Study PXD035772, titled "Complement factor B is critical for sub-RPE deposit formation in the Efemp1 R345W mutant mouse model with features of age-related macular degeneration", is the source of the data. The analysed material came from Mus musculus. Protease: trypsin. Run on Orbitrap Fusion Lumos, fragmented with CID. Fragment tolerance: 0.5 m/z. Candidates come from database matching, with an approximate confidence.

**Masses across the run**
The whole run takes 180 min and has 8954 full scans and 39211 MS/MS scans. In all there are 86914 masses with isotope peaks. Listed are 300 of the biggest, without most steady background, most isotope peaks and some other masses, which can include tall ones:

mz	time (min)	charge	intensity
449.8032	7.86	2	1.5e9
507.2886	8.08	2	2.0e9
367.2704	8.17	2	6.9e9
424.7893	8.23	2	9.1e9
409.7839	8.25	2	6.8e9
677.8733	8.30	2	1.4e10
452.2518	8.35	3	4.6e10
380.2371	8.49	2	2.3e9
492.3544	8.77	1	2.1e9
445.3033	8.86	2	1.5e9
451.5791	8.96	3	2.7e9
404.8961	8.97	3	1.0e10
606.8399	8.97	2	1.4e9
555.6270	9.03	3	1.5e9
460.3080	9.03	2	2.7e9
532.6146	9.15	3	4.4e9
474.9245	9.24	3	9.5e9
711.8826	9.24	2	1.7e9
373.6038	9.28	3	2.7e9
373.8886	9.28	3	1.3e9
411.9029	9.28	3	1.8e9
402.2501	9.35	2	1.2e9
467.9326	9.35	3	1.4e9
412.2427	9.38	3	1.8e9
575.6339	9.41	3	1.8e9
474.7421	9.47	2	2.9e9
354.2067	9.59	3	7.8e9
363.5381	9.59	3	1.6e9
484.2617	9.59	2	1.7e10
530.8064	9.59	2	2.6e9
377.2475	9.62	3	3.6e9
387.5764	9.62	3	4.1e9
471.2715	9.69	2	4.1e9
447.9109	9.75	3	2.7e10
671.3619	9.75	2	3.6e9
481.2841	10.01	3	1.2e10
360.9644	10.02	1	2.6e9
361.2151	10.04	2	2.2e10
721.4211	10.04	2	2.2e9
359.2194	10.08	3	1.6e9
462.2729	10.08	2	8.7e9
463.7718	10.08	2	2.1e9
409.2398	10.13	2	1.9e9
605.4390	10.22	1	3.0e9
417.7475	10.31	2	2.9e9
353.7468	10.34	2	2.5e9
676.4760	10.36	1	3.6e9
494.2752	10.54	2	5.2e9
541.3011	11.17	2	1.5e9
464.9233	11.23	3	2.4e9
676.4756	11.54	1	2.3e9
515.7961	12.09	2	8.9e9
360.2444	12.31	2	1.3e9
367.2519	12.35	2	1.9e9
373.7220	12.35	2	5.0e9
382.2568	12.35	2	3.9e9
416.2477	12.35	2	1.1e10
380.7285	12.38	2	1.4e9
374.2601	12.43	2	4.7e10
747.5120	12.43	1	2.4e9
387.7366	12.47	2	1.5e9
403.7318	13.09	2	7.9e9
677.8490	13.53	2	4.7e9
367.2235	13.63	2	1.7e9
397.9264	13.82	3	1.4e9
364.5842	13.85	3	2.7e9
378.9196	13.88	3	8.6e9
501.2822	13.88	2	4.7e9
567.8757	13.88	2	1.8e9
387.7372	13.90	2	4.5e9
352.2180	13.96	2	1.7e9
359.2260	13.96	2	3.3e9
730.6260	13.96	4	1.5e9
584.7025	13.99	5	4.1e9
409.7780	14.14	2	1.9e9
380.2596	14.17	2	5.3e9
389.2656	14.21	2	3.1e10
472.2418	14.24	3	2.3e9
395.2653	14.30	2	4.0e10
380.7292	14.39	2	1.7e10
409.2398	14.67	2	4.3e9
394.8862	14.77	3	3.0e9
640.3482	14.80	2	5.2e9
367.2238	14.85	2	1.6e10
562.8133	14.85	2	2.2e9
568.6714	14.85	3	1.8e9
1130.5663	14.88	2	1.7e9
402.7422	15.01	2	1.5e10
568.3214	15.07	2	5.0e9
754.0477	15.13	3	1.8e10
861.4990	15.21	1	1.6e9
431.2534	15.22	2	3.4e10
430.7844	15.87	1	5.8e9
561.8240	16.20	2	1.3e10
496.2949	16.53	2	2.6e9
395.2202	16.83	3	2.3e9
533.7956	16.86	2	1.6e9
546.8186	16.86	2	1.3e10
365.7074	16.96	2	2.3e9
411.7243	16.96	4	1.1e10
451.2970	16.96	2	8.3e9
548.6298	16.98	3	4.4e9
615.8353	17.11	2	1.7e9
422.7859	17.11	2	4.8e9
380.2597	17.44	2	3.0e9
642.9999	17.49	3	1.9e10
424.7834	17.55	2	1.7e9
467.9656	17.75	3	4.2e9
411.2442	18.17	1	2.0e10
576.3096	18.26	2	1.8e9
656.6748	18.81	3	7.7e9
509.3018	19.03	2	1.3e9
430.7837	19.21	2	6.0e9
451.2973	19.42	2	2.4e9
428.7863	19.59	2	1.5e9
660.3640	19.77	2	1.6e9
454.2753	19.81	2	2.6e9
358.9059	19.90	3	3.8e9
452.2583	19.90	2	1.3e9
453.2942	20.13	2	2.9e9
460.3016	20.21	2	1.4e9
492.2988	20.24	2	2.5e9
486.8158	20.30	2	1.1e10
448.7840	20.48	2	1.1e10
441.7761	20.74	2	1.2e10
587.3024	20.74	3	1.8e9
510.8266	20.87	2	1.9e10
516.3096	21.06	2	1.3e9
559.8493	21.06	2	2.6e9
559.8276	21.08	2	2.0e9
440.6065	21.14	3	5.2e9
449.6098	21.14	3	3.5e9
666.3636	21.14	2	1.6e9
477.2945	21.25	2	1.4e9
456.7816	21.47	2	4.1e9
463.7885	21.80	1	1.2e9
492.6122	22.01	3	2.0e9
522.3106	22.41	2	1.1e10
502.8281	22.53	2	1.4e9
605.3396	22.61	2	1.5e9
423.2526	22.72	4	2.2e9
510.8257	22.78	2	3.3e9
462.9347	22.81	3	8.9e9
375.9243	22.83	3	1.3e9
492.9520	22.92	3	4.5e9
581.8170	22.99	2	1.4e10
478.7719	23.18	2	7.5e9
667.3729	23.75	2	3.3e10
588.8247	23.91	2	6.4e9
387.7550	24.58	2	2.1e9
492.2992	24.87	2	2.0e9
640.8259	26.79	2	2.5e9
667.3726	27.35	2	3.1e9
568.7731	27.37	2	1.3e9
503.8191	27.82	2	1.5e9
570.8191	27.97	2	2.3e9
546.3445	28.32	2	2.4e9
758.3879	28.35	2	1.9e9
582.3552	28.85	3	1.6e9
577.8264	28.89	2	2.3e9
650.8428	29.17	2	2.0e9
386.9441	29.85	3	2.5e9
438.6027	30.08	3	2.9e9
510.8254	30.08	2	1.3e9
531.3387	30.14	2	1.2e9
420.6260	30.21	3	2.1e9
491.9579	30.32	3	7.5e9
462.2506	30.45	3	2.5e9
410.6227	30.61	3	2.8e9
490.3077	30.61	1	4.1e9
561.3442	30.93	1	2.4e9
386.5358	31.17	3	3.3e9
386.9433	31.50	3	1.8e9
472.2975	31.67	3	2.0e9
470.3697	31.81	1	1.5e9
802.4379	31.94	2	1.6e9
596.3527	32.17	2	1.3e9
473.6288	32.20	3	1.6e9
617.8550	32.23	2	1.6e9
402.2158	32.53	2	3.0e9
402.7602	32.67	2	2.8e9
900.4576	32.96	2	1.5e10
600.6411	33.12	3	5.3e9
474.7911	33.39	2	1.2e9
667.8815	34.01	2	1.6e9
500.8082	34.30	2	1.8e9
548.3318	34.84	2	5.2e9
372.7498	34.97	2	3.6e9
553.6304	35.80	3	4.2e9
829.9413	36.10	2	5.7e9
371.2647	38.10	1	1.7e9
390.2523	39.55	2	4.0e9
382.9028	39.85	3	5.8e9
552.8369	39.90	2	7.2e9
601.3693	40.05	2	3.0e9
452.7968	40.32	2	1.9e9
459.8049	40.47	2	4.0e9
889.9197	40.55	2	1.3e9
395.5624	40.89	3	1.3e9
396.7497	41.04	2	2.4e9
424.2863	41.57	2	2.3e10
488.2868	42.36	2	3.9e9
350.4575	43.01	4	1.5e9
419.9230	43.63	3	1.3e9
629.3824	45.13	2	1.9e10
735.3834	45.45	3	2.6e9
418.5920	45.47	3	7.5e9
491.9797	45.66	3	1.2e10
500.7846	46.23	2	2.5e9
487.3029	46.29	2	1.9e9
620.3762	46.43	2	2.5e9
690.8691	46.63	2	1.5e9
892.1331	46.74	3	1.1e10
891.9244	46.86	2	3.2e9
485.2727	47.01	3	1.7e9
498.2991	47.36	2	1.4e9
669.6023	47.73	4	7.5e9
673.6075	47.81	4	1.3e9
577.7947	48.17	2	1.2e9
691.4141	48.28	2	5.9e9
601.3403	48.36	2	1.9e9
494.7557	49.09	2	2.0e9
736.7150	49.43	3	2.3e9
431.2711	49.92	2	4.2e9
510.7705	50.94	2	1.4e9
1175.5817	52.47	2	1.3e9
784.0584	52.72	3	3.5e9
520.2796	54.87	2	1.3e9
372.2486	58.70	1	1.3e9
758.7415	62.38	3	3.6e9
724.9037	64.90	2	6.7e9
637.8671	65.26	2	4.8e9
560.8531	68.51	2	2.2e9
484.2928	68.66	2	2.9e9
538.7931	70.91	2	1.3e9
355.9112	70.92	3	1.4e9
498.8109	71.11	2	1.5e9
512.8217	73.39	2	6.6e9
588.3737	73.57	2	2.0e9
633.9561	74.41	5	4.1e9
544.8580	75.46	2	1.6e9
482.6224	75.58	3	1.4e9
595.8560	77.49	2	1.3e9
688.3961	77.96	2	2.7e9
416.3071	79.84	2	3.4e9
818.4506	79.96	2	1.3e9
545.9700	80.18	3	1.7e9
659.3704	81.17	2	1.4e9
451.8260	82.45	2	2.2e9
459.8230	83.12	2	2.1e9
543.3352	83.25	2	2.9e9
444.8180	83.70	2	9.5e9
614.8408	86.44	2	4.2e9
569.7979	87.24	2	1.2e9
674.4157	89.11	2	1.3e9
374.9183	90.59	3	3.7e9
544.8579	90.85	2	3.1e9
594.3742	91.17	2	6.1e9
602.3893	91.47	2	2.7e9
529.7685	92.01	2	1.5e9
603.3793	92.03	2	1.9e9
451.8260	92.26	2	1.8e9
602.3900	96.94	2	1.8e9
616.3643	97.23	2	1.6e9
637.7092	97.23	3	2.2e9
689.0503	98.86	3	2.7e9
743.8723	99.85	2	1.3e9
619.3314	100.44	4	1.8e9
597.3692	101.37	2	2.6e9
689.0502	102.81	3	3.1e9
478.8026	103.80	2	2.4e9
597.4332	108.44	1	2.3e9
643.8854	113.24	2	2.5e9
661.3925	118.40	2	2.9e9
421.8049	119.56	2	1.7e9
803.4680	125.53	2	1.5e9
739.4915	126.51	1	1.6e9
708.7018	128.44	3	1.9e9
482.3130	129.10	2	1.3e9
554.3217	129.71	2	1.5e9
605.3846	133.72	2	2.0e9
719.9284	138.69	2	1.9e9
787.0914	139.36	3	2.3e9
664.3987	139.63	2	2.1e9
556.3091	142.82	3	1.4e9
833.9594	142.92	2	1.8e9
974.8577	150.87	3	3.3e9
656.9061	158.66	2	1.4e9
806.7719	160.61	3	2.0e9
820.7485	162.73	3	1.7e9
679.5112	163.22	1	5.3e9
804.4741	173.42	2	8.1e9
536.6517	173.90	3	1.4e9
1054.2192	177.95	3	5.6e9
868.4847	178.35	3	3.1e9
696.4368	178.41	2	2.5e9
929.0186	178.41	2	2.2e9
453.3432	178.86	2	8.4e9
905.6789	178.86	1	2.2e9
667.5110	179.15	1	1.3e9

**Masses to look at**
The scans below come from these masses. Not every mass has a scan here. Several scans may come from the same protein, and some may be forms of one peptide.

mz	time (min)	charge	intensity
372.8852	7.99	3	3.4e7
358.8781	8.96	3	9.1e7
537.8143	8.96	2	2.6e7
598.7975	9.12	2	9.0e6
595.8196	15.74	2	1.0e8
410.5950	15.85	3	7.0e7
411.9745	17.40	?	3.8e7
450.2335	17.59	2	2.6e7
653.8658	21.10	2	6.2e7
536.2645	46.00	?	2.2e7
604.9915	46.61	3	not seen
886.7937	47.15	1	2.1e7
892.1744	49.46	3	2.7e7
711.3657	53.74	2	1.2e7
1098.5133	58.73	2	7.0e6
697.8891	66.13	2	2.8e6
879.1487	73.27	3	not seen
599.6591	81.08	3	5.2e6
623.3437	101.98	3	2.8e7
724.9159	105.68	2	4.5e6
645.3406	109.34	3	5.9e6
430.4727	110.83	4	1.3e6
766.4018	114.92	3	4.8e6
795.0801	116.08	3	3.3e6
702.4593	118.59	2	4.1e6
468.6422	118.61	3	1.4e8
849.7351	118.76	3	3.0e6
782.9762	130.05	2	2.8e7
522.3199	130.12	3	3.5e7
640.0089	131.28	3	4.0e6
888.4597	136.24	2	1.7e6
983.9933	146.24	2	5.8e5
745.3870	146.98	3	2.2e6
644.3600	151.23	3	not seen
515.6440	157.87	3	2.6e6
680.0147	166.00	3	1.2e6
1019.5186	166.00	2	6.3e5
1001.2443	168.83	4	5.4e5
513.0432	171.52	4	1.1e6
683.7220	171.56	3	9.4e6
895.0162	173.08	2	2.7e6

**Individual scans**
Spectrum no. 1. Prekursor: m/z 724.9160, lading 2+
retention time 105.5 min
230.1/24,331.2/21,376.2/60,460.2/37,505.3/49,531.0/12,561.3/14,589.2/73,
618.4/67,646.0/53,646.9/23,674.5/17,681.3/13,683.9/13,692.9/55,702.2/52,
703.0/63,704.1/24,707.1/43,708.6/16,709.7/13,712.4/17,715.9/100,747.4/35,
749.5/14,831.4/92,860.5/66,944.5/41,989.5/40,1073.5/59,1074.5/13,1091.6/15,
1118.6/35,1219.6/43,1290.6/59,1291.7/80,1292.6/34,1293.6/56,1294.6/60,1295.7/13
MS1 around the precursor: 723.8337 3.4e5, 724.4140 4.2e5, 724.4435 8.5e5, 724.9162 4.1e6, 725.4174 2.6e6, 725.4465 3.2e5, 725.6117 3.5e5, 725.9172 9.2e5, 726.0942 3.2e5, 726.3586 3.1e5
Ions assigned:
  376.2 y1
  505.3 y2
  618.4 y3
  747.4 y4
  860.5 y5
  989.5 y6
  1118.6 y7
  331.2 b1
  460.2 b2
  589.2 b3
  702.2 b4
  831.4 b5
  944.5 b6
  1073.5 b7
  561.3 a3
  715.9 precursor-18^2+
  1074.5 b7 M+1
Suggested sequence: [+229.1629]-TEELEIEK[+229.1629]
Conf.: 99%
Not ruled out: nothing close
Source protein: Retinal guanylyl cyclase 2 (Gucy2f, Q5SDA5)

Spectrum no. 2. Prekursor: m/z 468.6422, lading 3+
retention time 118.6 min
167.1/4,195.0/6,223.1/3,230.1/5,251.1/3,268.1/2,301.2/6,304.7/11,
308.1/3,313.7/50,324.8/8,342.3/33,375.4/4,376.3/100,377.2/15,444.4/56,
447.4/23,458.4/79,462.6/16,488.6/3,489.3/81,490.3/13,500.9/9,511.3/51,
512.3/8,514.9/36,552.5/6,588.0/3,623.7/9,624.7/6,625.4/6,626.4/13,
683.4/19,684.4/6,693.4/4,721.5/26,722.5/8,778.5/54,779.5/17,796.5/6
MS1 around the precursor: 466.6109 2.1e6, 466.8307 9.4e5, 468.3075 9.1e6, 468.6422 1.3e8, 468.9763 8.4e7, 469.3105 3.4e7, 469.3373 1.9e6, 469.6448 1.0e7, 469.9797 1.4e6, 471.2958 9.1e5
Ions assigned:
  376.3 y1
  489.3 y2
  626.4 y3
  313.7 y3^2+
  683.4 y4
  342.3 y4^2+
  796.5 y5
  447.4 y6^2+
  552.5 y8^2+
  301.2 b1
  511.3 b3
  304.7 b4^2+
  721.5 b5
  778.5 b6
  458.4 b7^2+
  514.9 b8^2+
  462.6 precursor-18^3+
  377.2 y1 M+1
  490.3 y2 M+1
  512.3 b3 M+1
  684.4 y4 M+1
  722.5 b5 M+1
  779.5 b6 M+1
Suggested sequence: [+229.1629]-APLPLGHIK[+229.1629]
Conf.: 99%
Not ruled out: nothing close
Source protein: Leukotriene A-4 hydrolase (Lta4h, P24527)

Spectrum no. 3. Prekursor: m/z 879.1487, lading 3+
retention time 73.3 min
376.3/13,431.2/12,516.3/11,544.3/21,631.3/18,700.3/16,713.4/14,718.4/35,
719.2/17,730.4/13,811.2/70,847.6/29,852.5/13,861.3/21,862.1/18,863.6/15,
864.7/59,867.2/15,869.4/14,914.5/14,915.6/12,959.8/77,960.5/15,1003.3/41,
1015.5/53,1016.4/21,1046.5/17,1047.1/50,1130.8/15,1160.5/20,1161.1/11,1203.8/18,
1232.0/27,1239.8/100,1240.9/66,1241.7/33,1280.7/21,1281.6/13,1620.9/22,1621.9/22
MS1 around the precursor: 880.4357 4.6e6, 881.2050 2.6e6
Ions assigned:
  376.3 y1
  730.4 y4
  1280.7 y10
  1620.9 y14
  811.2 y14^2+
  861.3 y15^2+
  959.8 y17^2+
  1003.3 y18^2+
  1046.5 y19^2+
  1160.5 y21^2+
  431.2 b2
  544.3 b3
  631.3 b4
  718.4 b5
  914.5 b7
  1015.5 b8
  1130.8 b21^2+
  700.3 b5-18
  516.3 a3
  852.5 b16^2+ or y15-18^2+
  719.2 b5 M+1
  1016.4 b8 M+1
  1281.6 y10 M+1
  1621.9 y14 M+1
Suggested sequence: [+229.1629]-SNISSPVTPTAASSSSTTPTRK[+229.1629]
Conf.: 90%
Not ruled out: nothing close
Source protein: TP53-binding protein 1 (Tp53bp1, P70399)

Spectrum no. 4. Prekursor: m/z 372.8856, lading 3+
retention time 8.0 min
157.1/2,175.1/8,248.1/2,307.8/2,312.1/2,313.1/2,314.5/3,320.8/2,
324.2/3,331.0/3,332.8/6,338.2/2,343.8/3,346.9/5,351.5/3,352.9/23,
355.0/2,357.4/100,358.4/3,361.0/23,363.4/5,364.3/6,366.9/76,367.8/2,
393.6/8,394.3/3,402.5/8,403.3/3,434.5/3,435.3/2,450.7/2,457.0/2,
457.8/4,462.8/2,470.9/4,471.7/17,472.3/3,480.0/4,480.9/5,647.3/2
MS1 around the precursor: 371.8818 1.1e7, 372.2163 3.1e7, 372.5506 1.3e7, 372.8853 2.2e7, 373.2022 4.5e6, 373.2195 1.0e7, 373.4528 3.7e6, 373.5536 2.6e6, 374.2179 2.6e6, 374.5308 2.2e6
Ions assigned: no assignments
Suggested sequence: not identified

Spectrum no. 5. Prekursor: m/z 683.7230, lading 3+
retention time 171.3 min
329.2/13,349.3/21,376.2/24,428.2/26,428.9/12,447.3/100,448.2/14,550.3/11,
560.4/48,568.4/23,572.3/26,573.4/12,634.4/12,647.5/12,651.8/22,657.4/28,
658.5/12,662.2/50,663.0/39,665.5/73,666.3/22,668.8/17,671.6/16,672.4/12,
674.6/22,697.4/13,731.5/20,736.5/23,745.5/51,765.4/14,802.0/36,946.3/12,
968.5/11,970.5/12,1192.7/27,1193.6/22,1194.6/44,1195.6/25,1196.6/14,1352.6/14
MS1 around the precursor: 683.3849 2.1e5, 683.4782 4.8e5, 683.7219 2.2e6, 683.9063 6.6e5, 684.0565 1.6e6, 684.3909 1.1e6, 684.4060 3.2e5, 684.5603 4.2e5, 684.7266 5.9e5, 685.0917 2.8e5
Ions assigned:
  376.2 y1
  447.3 y2
  560.4 y3
  697.4 y4
  349.3 y4^2+
  970.5 y7
  329.2 b1
  765.4 b4
  1194.6 b8
  1352.6 b10
  745.5 b11^2+
  802.0 b12^2+
  736.5 b11-18^2+
  448.2 y2 M+1
  1195.6 b8 M+1
Suggested sequence: [+229.1629]-VW[+3.9949]FVSNIDGTHIAK[+229.1629]
Conf.: 85%
Not ruled out: nothing close
Source protein: Glucose-6-phosphate isomerase (Gpi, P06745)

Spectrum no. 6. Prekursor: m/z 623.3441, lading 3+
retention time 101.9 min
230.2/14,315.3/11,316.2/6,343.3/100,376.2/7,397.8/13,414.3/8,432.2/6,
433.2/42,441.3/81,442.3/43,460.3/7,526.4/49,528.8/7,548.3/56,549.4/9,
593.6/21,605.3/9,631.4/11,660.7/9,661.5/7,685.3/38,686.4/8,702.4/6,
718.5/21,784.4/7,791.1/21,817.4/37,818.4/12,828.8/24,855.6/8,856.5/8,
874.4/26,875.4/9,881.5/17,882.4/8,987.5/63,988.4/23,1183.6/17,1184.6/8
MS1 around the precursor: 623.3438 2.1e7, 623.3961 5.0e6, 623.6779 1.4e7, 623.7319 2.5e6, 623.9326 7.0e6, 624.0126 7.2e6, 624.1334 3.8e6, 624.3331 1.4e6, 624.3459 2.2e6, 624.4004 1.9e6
Ions assigned:
  376.2 y1
  433.2 y2
  548.3 y3
  685.3 y4
  343.3 y4^2+
  784.4 y5
  881.5 y6
  441.3 y6^2+
  526.4 y8^2+
  460.3 b2
  702.4 b4
  817.4 b5
  874.4 b6
  987.5 b7
  1183.6 b9
  660.7 b10^2+
  718.5 b11^2+
  549.4 y3 M+1
  686.4 y4 M+1
  818.4 b5 M+1
  875.4 b6 M+1
  882.4 y6 M+1
  988.4 b7 M+1
  1184.6 b9 M+1
Suggested sequence: [+229.1629]-ETLEDGLPVHDGK[+229.1629]
Conf.: 99%
Not ruled out: nothing close
Source protein: Heme oxygenase 2 (Hmox2, O70252)

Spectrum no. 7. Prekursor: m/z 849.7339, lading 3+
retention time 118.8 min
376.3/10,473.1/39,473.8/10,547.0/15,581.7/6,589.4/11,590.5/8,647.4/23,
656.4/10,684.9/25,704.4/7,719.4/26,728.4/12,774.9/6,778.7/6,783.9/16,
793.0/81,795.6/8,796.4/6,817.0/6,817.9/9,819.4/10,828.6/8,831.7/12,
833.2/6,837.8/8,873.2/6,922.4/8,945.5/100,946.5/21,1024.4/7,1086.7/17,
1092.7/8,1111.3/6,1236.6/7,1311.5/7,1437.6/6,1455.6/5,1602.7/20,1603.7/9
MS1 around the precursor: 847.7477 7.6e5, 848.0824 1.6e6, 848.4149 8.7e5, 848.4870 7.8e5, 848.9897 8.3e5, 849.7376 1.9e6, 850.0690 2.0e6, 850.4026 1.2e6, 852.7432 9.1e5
Ions assigned:
  376.3 y1
  589.4 y4
  704.4 y5
  945.5 y8
  473.1 y8^2+
  1092.7 y9
  547.0 y9^2+
  1236.6 y11
  1024.4 b7
  1111.3 b8
  1311.5 b10
  656.4 b10^2+
  684.9 b11^2+
  1455.6 b12
  728.4 b12^2+
  1602.7 b13
  922.4 b16^2+
  1086.7 b20^2+
  647.4 b10-18^2+
  1437.6 b12-18
  793.0 b13-18^2+
  946.5 y8 M+1
  1603.7 b13 M+1
Suggested sequence: [+229.1629]-DDEC[+57.0215]SSTSSLGSFPGSDGGVK[+229.1629]
Conf.: 90%
Not ruled out: nothing close
Source protein: Ubiquitin carboxyl-terminal hydrolase 4 (Usp4, P35123)

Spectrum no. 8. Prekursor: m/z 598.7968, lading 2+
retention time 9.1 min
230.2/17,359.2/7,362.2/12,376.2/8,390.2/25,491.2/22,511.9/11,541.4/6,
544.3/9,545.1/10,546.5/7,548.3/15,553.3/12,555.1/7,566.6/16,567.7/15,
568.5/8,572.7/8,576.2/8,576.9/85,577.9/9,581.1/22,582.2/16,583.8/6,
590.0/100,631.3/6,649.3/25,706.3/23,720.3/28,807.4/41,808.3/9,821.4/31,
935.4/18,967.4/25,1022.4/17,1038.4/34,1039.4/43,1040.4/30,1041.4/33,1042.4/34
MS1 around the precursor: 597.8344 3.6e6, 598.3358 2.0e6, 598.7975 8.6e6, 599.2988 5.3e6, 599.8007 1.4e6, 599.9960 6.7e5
Ions assigned:
  376.2 y3
  706.3 y7
  807.4 y8
  390.2 b1
  491.2 b2
  720.3 b5
  821.4 b6
  935.4 b7
  1022.4 b8
  359.2 y3-17
  230.2 y4-18^2+
  362.2 a1
  548.3 b3 or y5
  649.3 y6 or b4
  590.0 precursor-18^2+
  808.3 y8 M+1
Suggested sequence: [+229.1629]-C[+57.0215]TGTATNSR
Conf.: 99%
Not ruled out: nothing close
Source protein: Protein kinase C delta type (Prkcd, P28867)

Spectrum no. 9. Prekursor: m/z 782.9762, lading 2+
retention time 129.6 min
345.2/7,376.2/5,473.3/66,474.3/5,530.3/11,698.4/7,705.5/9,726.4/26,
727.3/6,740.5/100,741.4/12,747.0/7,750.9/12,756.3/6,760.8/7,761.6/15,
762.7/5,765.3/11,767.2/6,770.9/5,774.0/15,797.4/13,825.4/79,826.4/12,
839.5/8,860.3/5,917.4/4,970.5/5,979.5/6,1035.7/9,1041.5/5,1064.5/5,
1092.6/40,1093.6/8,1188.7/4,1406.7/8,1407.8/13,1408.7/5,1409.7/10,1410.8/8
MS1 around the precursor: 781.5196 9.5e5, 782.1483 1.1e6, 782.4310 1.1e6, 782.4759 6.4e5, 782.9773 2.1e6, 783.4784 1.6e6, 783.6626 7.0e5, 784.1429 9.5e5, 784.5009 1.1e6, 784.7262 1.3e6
Ions assigned:
  376.2 y1
  473.3 y2
  740.5 y5
  839.5 y6
  1035.7 y8
  345.2 b1
  530.3 b3
  726.4 b5
  825.4 b6
  979.5 b8
  698.4 a5
  797.4 a6
  1064.5 a9
  1092.6 y9 or b9
  774.0 precursor-18^2+
  474.3 y2 M+1
  727.3 b5 M+1
  741.4 y5 M+1
  826.4 b6 M+1
Suggested sequence: [+229.1629]-DQGPVVPGLPK[+229.1629]
Conf.: 99%
Not ruled out: nothing close
Source protein: Microtubule-associated protein 6 (Map6, Q7TSJ2)

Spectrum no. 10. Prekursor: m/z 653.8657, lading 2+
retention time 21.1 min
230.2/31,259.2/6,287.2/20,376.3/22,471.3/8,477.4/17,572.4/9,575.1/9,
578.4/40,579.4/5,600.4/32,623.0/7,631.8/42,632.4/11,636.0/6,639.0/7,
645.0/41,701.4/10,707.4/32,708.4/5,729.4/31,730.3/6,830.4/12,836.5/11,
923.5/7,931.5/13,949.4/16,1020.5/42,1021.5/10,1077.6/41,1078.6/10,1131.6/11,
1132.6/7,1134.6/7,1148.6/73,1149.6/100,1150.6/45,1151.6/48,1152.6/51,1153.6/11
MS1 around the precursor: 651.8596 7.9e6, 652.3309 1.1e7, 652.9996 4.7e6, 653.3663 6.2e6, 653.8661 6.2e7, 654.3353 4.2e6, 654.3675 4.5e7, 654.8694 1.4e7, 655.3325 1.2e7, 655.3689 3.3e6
Ions assigned:
  376.3 y1
  477.4 y2
  578.4 y3
  707.4 y4
  836.5 y5
  923.5 y6
  1020.5 y7
  287.2 b1
  471.3 b3
  600.4 b4
  729.4 b5
  830.4 b6
  931.5 b7
  259.2 a1
  572.4 a4
  701.4 a5
  645.0 precursor-18^2+
  579.4 y3 M+1
  708.4 y4 M+1
  730.3 b5 M+1
  1021.5 y7 M+1
Suggested sequence: [+229.1629]-GPSEETTK[+229.1629]
Conf.: 99%
Not ruled out: nothing close
Source protein: Insulin-like growth factor-binding protein 6 (Igfbp6, P47880)

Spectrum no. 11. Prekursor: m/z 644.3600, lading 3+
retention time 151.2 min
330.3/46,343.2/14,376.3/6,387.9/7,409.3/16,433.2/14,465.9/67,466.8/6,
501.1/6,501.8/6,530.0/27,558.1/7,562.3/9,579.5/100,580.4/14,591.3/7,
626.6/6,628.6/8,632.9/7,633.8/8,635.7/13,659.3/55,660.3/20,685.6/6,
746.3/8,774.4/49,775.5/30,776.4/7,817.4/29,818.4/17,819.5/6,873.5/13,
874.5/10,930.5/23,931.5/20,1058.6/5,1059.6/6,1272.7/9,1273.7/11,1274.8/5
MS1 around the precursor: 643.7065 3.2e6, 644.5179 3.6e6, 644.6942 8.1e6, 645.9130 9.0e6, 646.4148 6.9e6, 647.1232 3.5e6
Ions assigned:
  376.3 y1
  433.2 y2
  562.3 y3
  659.3 y4
  330.3 y4^2+
  774.4 y5
  387.9 y5^2+
  873.5 y6
  558.1 y8^2+
  746.3 b5
  817.4 b6
  409.3 b6^2+
  930.5 b7
  465.9 b7^2+
  1058.6 b8
  530.0 b8^2+
  579.5 b9^2+
  1272.7 b10
  660.3 y4 M+1
  775.5 y5 M+1
  818.4 b6 M+1
  874.5 y6 M+1
Suggested sequence: [+229.1629]-MSNALAIQVDPEGK[+229.1629]
Conf.: 99%
Not ruled out: nothing close
Source protein: SNW domain-containing protein 1 (Snw1, Q9CSN1)

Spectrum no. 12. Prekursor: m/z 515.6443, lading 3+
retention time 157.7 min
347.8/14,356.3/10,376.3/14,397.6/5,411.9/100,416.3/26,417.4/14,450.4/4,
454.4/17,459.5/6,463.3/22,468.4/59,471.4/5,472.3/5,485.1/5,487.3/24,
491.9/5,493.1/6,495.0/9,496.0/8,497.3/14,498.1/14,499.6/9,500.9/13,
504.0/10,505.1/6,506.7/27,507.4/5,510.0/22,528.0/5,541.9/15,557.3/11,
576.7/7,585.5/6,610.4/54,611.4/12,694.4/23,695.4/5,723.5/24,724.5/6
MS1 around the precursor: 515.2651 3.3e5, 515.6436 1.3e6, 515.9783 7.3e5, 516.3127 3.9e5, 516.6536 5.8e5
Ions assigned:
  376.3 y1
  463.3 y2
  610.4 y3
  723.5 y4
  495.0 y6^2+
  557.3 b3
  694.4 b4
  347.8 b4^2+
  411.9 b5^2+
  468.4 b6^2+
  541.9 b7^2+
  585.5 b8^2+
  416.3 a2
  510.0 precursor-18^3+
  611.4 y3 M+1
  695.4 b4 M+1
  724.5 y4 M+1
Suggested sequence: [+229.1629]-DVLHQIFSK[+229.1629]
Conf.: 99%
Not ruled out: nothing close
Source protein: Polypyrimidine tract-binding protein 2 (Ptbp2, Q91Z31) (or a close relative)

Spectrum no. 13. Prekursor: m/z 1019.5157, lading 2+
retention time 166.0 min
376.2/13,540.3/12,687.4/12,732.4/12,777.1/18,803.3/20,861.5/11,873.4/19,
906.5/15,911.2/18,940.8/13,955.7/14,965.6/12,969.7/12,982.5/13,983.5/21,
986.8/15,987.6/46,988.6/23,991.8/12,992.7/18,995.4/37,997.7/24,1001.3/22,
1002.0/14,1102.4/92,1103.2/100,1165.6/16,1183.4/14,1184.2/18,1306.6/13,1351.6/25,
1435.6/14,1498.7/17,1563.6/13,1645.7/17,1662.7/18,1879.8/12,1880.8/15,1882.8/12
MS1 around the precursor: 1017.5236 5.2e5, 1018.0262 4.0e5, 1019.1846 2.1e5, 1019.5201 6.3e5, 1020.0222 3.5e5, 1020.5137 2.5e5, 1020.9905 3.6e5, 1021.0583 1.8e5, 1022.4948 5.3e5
Ions assigned:
  376.2 y1
  732.4 y4
  861.5 y5
  1165.6 y7
  1351.6 y9
  1498.7 y10
  540.3 b2
  687.4 b3
  873.4 b5
  987.6 b6
  1306.6 b8
  1435.6 b9
  1563.6 b10
  1662.7 b11
  1645.7 y11 or b11-17
  988.6 b6 M+1
Suggested sequence: [+229.1629]-YFFGENW[+3.9949]EEQVK[+229.1629]
Conf.: 90%
Not ruled out: nothing close
Source protein: Heme oxygenase 2 (Hmox2, O70252)

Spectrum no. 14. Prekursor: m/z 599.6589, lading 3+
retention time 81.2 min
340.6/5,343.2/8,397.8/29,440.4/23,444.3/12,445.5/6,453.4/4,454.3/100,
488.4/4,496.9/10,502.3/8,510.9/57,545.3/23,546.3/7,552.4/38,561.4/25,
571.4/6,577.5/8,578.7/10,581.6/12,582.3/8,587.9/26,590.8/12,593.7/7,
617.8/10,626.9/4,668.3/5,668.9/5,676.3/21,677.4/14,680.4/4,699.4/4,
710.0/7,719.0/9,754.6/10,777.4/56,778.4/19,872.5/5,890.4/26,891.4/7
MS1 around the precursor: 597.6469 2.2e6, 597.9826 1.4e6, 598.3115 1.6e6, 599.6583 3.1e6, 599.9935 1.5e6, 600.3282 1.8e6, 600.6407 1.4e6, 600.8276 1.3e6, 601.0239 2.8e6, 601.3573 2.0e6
Ions assigned:
  343.2 y3
  444.3 y4
  545.3 y5
  676.3 y6
  777.4 y7
  890.4 y8
  680.4 b4
  340.6 b4^2+
  397.8 b5^2+
  454.3 b6^2+
  510.9 b7^2+
  561.4 b8^2+
  626.9 b9^2+
  617.8 b9-18^2+
  719.0 b11-18^2+
  754.6 b12-18^2+
  552.4 b3 or b8-18^2+
  546.3 y5 M+1
  778.4 y7 M+1
  891.4 y8 M+1
Suggested sequence: [+229.1629]-HQGQNLLTMTTAPR
Conf.: 99%
Not ruled out: nothing close
Source protein: Amine oxidase [copper-containing] 3 (Aoc3, O70423)

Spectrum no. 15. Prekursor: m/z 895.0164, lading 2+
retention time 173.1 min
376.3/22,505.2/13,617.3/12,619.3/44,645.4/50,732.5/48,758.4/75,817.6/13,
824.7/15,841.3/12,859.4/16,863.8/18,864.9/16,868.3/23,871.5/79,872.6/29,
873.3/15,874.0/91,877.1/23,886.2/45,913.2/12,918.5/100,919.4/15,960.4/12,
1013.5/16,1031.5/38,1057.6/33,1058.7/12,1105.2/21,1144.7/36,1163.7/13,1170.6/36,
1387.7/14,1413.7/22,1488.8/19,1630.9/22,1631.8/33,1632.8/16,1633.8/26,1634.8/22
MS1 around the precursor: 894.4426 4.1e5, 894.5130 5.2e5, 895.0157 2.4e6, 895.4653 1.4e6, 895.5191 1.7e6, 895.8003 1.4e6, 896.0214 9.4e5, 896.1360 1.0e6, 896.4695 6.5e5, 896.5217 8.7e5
Ions assigned:
  376.3 y1
  505.2 y2
  619.3 y3
  732.5 y4
  918.5 y5
  1031.5 y6
  1144.7 y7
  1387.7 y9
  1488.8 y10
  645.4 b4
  758.4 b5
  871.5 b6
  1057.6 b7
  1170.6 b8
  1413.7 b10
  1013.5 y6-18
  617.3 a4
  886.2 precursor-18^2+
  872.6 b6 M+1
  919.4 y5 M+1
  1058.7 b7 M+1
Suggested sequence: [+229.1629]-ATNELIWLNEK[+229.1629]
Conf.: 99%
Not ruled out: nothing close
Source protein: Dystonin (Dst, Q91ZU6)

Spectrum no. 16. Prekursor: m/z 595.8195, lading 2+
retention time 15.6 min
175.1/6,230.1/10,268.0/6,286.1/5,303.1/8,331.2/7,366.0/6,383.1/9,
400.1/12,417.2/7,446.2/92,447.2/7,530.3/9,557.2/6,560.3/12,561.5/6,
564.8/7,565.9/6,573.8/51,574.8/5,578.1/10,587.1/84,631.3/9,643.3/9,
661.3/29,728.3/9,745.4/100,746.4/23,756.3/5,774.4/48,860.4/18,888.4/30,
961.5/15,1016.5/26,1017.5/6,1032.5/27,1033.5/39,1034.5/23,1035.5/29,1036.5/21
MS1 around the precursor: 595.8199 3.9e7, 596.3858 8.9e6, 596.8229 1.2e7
Ions assigned:
  175.1 y1
  303.1 y2
  417.2 y3
  530.3 y4
  631.3 y5
  745.4 y6
  860.4 y7
  331.2 b1
  446.2 b2
  560.3 b3
  661.3 b4
  774.4 b5
  888.4 b6
  1016.5 b7
  286.1 y2-17
  400.1 y3-17
  728.3 y6-17
  643.3 b4-18
  756.3 b5-18
  587.1 precursor-18^2+
  447.2 b2 M+1
  746.4 y6 M+1
  1017.5 b7 M+1
Suggested sequence: [+229.1629]-TDNTLNQR
Conf.: 99%
Not ruled out: nothing close
Source protein: Polypyrimidine tract-binding protein 2 (Ptbp2, Q91Z31)

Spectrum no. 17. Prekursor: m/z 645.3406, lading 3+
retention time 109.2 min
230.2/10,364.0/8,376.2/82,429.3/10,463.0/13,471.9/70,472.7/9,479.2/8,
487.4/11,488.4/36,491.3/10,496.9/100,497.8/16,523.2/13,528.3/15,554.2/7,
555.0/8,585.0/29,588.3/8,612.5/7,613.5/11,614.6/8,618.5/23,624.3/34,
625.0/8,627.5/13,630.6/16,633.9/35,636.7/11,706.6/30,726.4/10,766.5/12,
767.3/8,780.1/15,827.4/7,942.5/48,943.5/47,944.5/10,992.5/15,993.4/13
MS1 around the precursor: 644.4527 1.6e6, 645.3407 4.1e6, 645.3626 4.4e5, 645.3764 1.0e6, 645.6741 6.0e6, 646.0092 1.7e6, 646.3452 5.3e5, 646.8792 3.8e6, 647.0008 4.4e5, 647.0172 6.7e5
Ions assigned:
  376.2 y1
  523.2 y2
  766.5 y4
  992.5 y6
  496.9 y6^2+
  554.2 y7^2+
  613.5 b3
  726.4 b4
  364.0 b4^2+
  827.4 b5
  942.5 b6
  471.9 b6^2+
  585.0 b8^2+
  706.6 b10^2+
  780.1 b11^2+
  463.0 b6-18^2+
Suggested sequence: [+229.1629]-VHFLTDPENEM[+15.9949]K[+229.1629]
Conf.: 99%
Not ruled out: nothing close
Source protein: Tumor necrosis factor alpha-induced protein 3 (Tnfaip3, Q60769)

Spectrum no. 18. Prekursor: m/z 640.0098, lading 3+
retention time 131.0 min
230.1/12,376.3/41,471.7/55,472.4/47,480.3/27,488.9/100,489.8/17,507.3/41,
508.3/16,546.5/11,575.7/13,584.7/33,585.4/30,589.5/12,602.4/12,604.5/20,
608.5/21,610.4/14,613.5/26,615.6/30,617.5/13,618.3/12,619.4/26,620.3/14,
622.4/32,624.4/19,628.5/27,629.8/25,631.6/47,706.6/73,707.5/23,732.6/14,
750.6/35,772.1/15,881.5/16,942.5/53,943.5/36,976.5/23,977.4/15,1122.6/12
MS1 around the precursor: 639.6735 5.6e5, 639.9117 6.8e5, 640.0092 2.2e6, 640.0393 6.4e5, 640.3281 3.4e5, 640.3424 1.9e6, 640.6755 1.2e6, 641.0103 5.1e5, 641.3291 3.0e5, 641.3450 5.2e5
Against scan 17, this peptide measures about 15.99 Da lighter. Shared peaks include that scan's b3, b6, b6^2+, b8^2+, b10^2+ and y1. Moved by the same mass, divided by the ion's charge: that scan's b11^2+ to 772.1, y2 to 507.3, y4 to 750.6, y6 to 976.5, y6^2+ to 488.9.
Ions assigned:
  376.3 y1
  507.3 y2
  750.6 y4
  976.5 y6
  488.9 y6^2+
  546.5 y7^2+
  613.5 b3
  942.5 b6
  471.7 b6^2+
  584.7 b8^2+
  706.6 b10^2+
  772.1 b11^2+
  619.4 y3-17
  575.7 b8-18^2+
  508.3 y2 M+1
  620.3 y3-17 M+1
  943.5 b6 M+1
  977.4 y6 M+1
Suggested sequence: [+229.1629]-VHFLTDPENEMK[+229.1629]
Conf.: 99%
Not ruled out: nothing close
Source protein: Tumor necrosis factor alpha-induced protein 3 (Tnfaip3, Q60769)

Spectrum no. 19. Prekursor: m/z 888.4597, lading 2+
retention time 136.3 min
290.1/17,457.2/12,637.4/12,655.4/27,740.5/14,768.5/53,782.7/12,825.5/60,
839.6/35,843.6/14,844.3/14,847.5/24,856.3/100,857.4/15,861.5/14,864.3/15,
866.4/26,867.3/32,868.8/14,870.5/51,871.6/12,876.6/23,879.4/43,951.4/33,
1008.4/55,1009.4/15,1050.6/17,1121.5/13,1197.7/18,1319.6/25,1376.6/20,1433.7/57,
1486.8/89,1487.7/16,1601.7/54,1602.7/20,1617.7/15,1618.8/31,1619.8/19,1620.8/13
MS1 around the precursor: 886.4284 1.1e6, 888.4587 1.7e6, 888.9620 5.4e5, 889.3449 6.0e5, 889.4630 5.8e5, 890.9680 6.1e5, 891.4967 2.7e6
Ions assigned:
  290.1 y2
  951.4 y9
  1008.4 y10
  1121.5 y11
  1319.6 y13
  1376.6 y14
  1433.7 y15
  457.2 b3
  655.4 b5
  768.5 b6
  825.5 b7
  1050.6 b10
  1197.7 b11
  1486.8 b14
  1601.7 b15
  637.4 b5-18
  740.5 a6
  879.4 precursor-18^2+
  1009.4 y10 M+1
  1487.7 b14 M+1
  1602.7 b15 M+1
Suggested sequence: [+229.1629]-LGGPTLGPGAFSSDDR
Conf.: 99%
Not ruled out: nothing close
Source protein: Histone-lysine N-methyltransferase 2D (Kmt2d, Q6PDK2)

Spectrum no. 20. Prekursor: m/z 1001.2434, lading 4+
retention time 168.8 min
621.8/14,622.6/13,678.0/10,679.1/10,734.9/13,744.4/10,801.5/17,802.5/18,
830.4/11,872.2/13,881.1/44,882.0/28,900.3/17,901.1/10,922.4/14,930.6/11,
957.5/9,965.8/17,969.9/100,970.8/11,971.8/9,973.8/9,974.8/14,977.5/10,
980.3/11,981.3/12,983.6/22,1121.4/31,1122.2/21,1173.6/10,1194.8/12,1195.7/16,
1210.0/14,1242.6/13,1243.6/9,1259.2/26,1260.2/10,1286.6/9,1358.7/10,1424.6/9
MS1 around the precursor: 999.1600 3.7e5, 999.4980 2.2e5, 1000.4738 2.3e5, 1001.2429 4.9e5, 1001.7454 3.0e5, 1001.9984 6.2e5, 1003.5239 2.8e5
Ions assigned:
  744.4 y5
  801.5 y6
  930.6 y7
  1242.6 y10
  621.8 y10^2+
  1194.8 y21^2+
  1358.7 y24^2+
  881.1 b14^2+
  830.4 a6
  1121.4 y20^2+ or b19-18^2+
  1243.6 y10 M+1
Suggested sequence: [+229.1629]-EVDPSTGELQSLQM[+15.9949]PESEGPSSLDPSQEGPTGLK[+229.1629] selected as M+1
Conf.: 65%
Not ruled out: [+229.1629]-EVDPSTGELQ[+0.9840]SLQM[+15.9949]PESEGPSSLDPSQEGPTGLK[+229.1629] (5%); [+229.1629]-EVDPSTGELQSLQM[+15.9949]PESEGPSSLDPSQ[+0.9840]EGPTGLK[+229.1629] (5%)
Source protein: Sequestosome-1 (Sqstm1, Q64337), if the peptide is right

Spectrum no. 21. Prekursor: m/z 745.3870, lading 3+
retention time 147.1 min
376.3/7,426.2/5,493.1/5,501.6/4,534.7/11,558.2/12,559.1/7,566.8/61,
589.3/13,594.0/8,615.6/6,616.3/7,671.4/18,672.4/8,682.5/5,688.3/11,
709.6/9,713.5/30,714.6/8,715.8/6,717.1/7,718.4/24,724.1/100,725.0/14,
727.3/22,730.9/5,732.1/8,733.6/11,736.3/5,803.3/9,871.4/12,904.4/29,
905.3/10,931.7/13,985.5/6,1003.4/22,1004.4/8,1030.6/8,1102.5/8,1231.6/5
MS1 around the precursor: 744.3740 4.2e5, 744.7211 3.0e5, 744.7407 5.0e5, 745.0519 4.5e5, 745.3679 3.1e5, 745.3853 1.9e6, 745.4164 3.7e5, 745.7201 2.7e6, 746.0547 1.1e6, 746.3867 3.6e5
Ions assigned:
  426.2 y3
  589.3 y4
  688.3 y5
  803.3 y6
  904.4 y7
  1003.4 y8
  1102.5 y9
  682.5 y11^2+
  671.4 b5
  871.4 b7
  566.8 b9^2+
  1231.6 b10
  1030.6 b17^2+
  672.4 b5 M+1
  905.3 y7 M+1
  1004.4 y8 M+1
Suggested sequence: [+229.1629]-LSGIAAENM[+15.9949]VVTDVYNHR
Conf.: 99%
Not ruled out: nothing close
Source protein: Ubiquitin carboxyl-terminal hydrolase 4 (Usp4, P35123)

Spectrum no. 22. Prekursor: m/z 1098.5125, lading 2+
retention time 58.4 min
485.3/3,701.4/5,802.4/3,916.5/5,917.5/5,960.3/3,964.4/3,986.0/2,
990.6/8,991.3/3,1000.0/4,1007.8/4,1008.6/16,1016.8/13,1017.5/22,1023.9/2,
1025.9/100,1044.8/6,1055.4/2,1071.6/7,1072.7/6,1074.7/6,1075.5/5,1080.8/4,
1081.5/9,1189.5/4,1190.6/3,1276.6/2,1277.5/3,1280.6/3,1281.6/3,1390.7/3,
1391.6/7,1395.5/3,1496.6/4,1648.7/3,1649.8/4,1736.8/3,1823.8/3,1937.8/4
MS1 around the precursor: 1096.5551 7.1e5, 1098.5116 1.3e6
Ions assigned:
  1280.6 y13
  485.3 b3
  701.4 b5
  802.4 b6
  916.5 b7
  1074.7 b9
  1189.5 b10
  1276.6 b11
  1390.7 b12
  1648.7 b15
  1075.5 b9 M+1
  1190.6 b10 M+1
Suggested sequence: [+229.1629]-ALASETNGTDSNGSNSSNIQ
Conf.: 90%
Not ruled out: nothing close
Source protein: Protein phosphatase 3 catalytic subunit alpha (Ppp3ca, P63328)

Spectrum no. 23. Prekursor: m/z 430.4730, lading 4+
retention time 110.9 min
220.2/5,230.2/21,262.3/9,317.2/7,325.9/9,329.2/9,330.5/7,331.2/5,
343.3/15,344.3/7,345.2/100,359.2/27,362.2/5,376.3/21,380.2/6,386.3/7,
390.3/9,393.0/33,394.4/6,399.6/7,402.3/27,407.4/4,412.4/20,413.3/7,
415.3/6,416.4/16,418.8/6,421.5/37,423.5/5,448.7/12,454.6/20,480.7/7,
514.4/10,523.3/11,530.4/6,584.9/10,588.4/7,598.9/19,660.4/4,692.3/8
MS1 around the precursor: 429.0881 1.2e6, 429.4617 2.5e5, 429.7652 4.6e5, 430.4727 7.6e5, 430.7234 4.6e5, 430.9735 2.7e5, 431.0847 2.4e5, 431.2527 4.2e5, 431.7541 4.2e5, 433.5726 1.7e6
Ions assigned: no assignments
Suggested sequence: unassigned

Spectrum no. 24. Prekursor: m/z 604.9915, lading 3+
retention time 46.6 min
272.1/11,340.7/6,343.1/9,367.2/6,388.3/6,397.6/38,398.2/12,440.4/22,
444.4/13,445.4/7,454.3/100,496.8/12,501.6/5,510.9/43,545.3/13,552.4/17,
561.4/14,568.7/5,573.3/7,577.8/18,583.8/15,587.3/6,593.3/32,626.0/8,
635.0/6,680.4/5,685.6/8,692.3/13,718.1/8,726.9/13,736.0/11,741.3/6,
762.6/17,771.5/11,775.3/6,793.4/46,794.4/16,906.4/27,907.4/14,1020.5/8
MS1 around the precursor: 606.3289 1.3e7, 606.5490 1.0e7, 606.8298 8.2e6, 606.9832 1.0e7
Against scan 14, this peptide measures about 16.00 Da heavier. The peaks in common include that scan's b4, b4^2+, b7^2+, b8^2+, y3, y4 and y5. Shifted by that mass, divided by the ion's charge: scan 14's b9^2+ to 635.0, y6 to 692.3, y7 to 793.4, y8 to 906.4.
Ions assigned:
  272.1 y2
  343.1 y3
  444.4 y4
  545.3 y5
  692.3 y6
  793.4 y7
  906.4 y8
  367.2 b1
  680.4 b4
  340.7 b4^2+
  1020.5 b7
  510.9 b7^2+
  561.4 b8^2+
  635.0 b9^2+
  685.6 b10^2+
  736.0 b11^2+
  771.5 b12^2+
  775.3 y7-18
  388.3 y7-18^2+
  626.0 b9-18^2+
  726.9 b11-18^2+
  397.6 y7^2+ or b5^2+
  552.4 b8-18^2+ or b3
Suggested sequence: [+229.1629]-HQGQNLLTM[+15.9949]TTAPR
Conf.: 99%
Not ruled out: nothing close
Source protein: Amine oxidase [copper-containing] 3 (Aoc3, O70423)

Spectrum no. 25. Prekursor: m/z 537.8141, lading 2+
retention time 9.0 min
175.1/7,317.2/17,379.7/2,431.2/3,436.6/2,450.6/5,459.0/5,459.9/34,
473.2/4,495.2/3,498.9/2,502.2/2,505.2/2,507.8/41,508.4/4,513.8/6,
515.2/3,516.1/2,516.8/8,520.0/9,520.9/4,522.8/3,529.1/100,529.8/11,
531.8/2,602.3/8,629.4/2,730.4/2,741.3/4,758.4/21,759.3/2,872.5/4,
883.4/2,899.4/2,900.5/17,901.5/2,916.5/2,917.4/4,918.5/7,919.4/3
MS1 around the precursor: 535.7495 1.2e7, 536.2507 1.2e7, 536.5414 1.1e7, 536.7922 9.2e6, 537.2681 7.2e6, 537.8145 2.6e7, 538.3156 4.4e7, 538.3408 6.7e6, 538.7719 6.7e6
Ions assigned:
  175.1 y1
  602.3 y6
  473.2 b2
  629.4 b4
  900.5 b7
  883.4 b7-17
  730.4 a5
  872.5 a7
  317.2 y3 or b1
  758.4 y7 or b5
  529.1 precursor-18^2+
  901.5 b7 M+1
Suggested sequence: [+229.1629]-SRGVEAAR
Conf.: 95%
Not ruled out: nothing close
Source protein: Glucose-6-phosphate isomerase (Gpi, P06745)

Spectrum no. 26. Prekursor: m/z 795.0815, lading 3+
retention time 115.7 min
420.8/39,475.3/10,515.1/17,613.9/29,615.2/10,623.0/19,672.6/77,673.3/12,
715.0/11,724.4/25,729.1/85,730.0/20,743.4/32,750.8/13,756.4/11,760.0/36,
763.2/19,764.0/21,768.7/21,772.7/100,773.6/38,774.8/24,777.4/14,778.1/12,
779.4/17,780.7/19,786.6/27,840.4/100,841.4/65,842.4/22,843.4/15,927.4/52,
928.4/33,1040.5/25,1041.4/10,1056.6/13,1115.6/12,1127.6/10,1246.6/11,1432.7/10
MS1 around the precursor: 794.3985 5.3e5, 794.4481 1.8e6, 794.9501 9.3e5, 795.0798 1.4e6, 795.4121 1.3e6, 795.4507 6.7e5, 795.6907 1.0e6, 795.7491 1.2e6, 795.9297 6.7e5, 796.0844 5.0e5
Ions assigned:
  743.4 y6
  840.4 y7
  420.8 y7^2+
  927.4 y8
  1040.5 y9
  756.4 b5
  1115.6 b9
  623.0 b10^2+
  672.6 b11^2+
  729.1 b12^2+
  772.7 b13^2+
  613.9 b10-18^2+
  841.4 y7 M+1
  928.4 y8 M+1
  1041.4 y9 M+1
Suggested sequence: [+229.1629]-IVEGQGQSSEVISPPEEVNR
Conf.: 90%
Not ruled out: nothing close
Source protein: Kinesin-like protein KIF1B (Kif1b, Q60575)

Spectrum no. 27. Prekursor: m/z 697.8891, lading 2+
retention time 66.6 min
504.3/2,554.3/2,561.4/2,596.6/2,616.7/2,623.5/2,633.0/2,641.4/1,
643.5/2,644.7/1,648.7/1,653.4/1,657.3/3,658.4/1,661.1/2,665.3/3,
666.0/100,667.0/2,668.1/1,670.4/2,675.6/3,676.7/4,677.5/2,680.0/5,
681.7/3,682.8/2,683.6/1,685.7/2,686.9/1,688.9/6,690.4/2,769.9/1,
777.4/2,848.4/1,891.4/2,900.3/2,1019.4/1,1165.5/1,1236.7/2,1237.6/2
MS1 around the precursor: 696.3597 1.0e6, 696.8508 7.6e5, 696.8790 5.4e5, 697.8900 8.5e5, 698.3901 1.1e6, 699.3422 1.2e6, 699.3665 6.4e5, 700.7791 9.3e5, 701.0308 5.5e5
Ions assigned:
  504.3 y2
  688.9 precursor-18^2+
Suggested sequence: [+229.1629]-AM[+15.9949]VESQQK[+229.1629]
Conf.: 75%
Not ruled out: [+229.1629]-M[+15.9949]QLSGEGAK[+229.1629] (10%)
The fragments do not clearly separate these candidates.
Source protein: Dystonin (Dst, Q91ZU6), if the peptide is right

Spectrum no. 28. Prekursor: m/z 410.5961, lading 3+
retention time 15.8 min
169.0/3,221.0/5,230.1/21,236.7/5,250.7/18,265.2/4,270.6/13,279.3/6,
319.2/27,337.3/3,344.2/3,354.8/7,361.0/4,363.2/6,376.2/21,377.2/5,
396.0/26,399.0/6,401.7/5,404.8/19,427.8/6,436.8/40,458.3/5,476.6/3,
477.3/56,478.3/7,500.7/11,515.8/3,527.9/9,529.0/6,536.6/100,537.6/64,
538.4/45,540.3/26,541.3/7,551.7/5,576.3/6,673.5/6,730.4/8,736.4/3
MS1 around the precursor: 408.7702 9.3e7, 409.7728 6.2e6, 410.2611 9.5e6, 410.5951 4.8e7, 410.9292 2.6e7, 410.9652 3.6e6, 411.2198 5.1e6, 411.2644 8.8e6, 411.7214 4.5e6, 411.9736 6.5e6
Ions assigned:
  376.2 y1
  477.3 y2
  576.3 y3
  673.5 y4
  337.3 y4^2+
  730.4 y5
  344.2 b1
  250.7 b2^2+
  427.8 b6^2+
  540.3 b3-17
  736.4 b5-17
  404.8 precursor-18^3+
  478.3 y2 M+1
  541.3 b3-17 M+1
Suggested sequence: [+229.1629]-NRGPVTK[+229.1629]
Conf.: 99%
Not ruled out: nothing close
Source protein: Microtubule-associated protein 6 (Map6, Q7TSJ2)

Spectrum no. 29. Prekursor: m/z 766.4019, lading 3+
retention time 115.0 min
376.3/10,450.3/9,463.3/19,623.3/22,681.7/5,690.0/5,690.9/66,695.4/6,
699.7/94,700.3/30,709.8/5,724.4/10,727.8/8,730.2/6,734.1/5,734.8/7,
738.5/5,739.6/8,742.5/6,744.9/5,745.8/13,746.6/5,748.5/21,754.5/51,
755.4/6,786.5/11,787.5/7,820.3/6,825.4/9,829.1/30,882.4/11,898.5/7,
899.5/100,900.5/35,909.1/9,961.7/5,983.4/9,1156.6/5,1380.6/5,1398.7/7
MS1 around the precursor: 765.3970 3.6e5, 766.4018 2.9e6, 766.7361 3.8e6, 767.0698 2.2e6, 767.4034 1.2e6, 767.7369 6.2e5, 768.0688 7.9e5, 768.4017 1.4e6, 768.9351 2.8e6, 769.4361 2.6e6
Ions assigned:
  376.3 y1
  463.3 y2
  623.3 y3
  724.4 y4
  825.4 y5
  882.4 y6
  983.4 y7
  699.7 y11^2+
  786.5 b5
  899.5 b6
  450.3 b6^2+
  1156.6 b8
  961.7 b16^2+
  1380.6 y11-18
  690.9 y11-18^2+
  727.8 b12-18^2+
  829.1 b14-18^2+
  909.1 b15-18^2+
  900.5 b6 M+1
Suggested sequence: [+229.1629]-VITENIPC[+57.0215]GTTGTTC[+57.0215]SK[+229.1629]
Conf.: 99%
Not ruled out: nothing close
Source protein: Mucin-2 (Muc5ac, E9QAQ8)

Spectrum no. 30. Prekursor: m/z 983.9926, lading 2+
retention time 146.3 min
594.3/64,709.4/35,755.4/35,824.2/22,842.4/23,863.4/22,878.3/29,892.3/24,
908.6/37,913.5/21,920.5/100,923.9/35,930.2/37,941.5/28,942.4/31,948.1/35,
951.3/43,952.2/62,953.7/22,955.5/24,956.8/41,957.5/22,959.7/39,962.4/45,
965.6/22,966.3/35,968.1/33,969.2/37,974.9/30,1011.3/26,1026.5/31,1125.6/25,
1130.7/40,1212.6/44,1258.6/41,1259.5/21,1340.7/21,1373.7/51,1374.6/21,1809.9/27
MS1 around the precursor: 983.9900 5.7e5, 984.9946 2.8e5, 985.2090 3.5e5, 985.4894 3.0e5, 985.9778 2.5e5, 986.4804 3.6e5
Ions assigned:
  594.3 y2
  709.4 y3
  1026.5 y6
  1125.6 y7
  1212.6 y8
  1340.7 y9
  755.4 b4
  842.4 b5
  941.5 b6
  1258.6 b9
  1373.7 b10
  913.5 a6
  974.9 precursor-18^2+
  1259.5 b9 M+1
  1374.6 b10 M+1
Suggested sequence: [+229.1629]-FSYQSVTTDDW[+31.9898]K[+229.1629]
Conf.: 90%
Not ruled out: nothing close
Source protein: Leukotriene A-4 hydrolase (Lta4h, P24527)

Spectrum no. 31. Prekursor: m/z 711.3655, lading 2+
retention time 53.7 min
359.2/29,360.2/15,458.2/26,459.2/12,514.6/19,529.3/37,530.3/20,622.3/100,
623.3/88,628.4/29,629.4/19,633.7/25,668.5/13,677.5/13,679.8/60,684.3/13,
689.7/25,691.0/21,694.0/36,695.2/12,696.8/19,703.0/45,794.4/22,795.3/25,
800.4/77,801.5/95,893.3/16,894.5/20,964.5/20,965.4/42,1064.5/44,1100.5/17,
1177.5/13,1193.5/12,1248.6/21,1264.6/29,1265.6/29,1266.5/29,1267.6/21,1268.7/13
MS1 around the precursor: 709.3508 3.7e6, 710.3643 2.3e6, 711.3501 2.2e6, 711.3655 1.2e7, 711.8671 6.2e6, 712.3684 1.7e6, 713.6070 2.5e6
Ions assigned:
  622.3 y6
  794.4 y8
  893.3 y9
  964.5 y10
  359.2 b1
  458.2 b2
  529.3 b3
  628.4 b4
  800.4 b6
Suggested sequence: [+229.1629]-EVAVGDSTGMAR
Conf.: 90%
Not ruled out: nothing close
Source protein: Lysyl oxidase homolog 1 (Loxl1, P97873)

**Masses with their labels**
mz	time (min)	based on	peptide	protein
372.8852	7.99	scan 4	unassigned	-
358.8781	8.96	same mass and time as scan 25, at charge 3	[+229.1629]-SRGVEAAR	Gpi
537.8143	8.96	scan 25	[+229.1629]-SRGVEAAR	Gpi
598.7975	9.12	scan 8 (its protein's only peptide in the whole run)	[+229.1629]-C[+57.0215]TGTATNSR	Prkcd (rests on one peptide)
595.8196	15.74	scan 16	[+229.1629]-TDNTLNQR	Ptbp2
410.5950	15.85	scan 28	[+229.1629]-NRGPVTK[+229.1629]	Map6
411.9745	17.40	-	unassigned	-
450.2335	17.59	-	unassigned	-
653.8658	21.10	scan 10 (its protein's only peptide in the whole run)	[+229.1629]-GPSEETTK[+229.1629]	Igfbp6 (rests on one peptide)
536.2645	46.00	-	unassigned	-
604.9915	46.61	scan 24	[+229.1629]-HQGQNLLTM[+15.9949]TTAPR	Aoc3
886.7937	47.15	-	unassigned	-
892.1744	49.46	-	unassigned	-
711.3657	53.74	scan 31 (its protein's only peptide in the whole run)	[+229.1629]-EVAVGDSTGMAR	Loxl1 (rests on one peptide)
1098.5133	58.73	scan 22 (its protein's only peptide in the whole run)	[+229.1629]-ALASETNGTDSNGSNSSNIQ	Ppp3ca (rests on one peptide)
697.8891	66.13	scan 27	[+229.1629]-AM[+15.9949]VESQQK[+229.1629] (uncertain)	Dst, if the peptide is right
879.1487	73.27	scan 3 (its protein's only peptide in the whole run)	[+229.1629]-SNISSPVTPTAASSSSTTPTRK[+229.1629]	Tp53bp1 (rests on one peptide)
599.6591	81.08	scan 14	[+229.1629]-HQGQNLLTMTTAPR	Aoc3
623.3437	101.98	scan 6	[+229.1629]-ETLEDGLPVHDGK[+229.1629]	Hmox2
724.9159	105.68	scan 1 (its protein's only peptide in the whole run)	[+229.1629]-TEELEIEK[+229.1629]	Gucy2f (rests on one peptide)
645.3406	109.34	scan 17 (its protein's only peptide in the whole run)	[+229.1629]-VHFLTDPENEM[+15.9949]K[+229.1629]	Tnfaip3 (rests on one peptide)
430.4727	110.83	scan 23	unassigned	-
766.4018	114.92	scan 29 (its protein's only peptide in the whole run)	[+229.1629]-VITENIPC[+57.0215]GTTGTTC[+57.0215]SK[+229.1629]	Muc5ac (rests on one peptide)
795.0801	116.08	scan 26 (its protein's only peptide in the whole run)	[+229.1629]-IVEGQGQSSEVISPPEEVNR	Kif1b (rests on one peptide)
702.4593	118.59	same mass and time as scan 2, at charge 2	[+229.1629]-APLPLGHIK[+229.1629]	Lta4h
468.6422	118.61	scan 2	[+229.1629]-APLPLGHIK[+229.1629]	Lta4h
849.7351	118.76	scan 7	[+229.1629]-DDEC[+57.0215]SSTSSLGSFPGSDGGVK[+229.1629]	Usp4
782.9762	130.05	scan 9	[+229.1629]-DQGPVVPGLPK[+229.1629]	Map6
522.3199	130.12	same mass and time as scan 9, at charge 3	[+229.1629]-DQGPVVPGLPK[+229.1629]	Map6
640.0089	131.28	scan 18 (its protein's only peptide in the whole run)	[+229.1629]-VHFLTDPENEMK[+229.1629]	Tnfaip3 (rests on one peptide)
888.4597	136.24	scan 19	[+229.1629]-LGGPTLGPGAFSSDDR	Kmt2d
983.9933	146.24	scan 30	[+229.1629]-FSYQSVTTDDW[+31.9898]K[+229.1629]	Lta4h
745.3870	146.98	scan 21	[+229.1629]-LSGIAAENM[+15.9949]VVTDVYNHR	Usp4
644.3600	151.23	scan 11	[+229.1629]-MSNALAIQVDPEGK[+229.1629]	Snw1
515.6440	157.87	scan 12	[+229.1629]-DVLHQIFSK[+229.1629]	Ptbp2 (or a close relative)
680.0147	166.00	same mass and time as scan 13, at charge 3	[+229.1629]-YFFGENW[+3.9949]EEQVK[+229.1629]	Hmox2
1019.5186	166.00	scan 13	[+229.1629]-YFFGENW[+3.9949]EEQVK[+229.1629]	Hmox2
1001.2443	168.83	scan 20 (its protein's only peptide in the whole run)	[+229.1629]-EVDPSTGELQSLQM[+15.9949]PESEGPSSLDPSQEGPTGLK[+229.1629] selected as M+1 (uncertain)	Sqstm1, if the peptide is right (rests on one peptide)
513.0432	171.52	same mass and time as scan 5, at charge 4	[+229.1629]-VW[+3.9949]FVSNIDGTHIAK[+229.1629]	Gpi
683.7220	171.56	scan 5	[+229.1629]-VW[+3.9949]FVSNIDGTHIAK[+229.1629]	Gpi
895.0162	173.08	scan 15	[+229.1629]-ATNELIWLNEK[+229.1629]	Dst

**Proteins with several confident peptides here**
- Scans 2 and 30: 2 peptides of Leukotriene A-4 hydrolase (Lta4h, P24527). These scans cover residues 415-426 and 511-519 of its 611 residues.
- Scans 5 and 25: 2 peptides of Glucose-6-phosphate isomerase (Gpi, P06745). These scans cover residues 74-81 and 181-194 of its 558 residues.
- Scans 6 and 13: 2 peptides of Heme oxygenase 2 (Hmox2, O70252). These scans cover residues 114-125 and 246-258 of its 315 residues.
- Scans 7 and 21: 2 peptides of Ubiquitin carboxyl-terminal hydrolase 4 (Usp4, P35123). These scans cover residues 525-542 and 923-943 of its 962 residues.
- Scans 9 and 28: 2 peptides of Microtubule-associated protein 6 (Map6, Q7TSJ2). These scans cover residues 580-586 and 608-618 of its 906 residues.
- Scans 12 and 16: 2 peptides of Polypyrimidine tract-binding protein 2 (Ptbp2, Q91Z31). These scans cover residues 138-145 and 195-203 of its 531 residues. 1 of the peptides could also come from a close relative.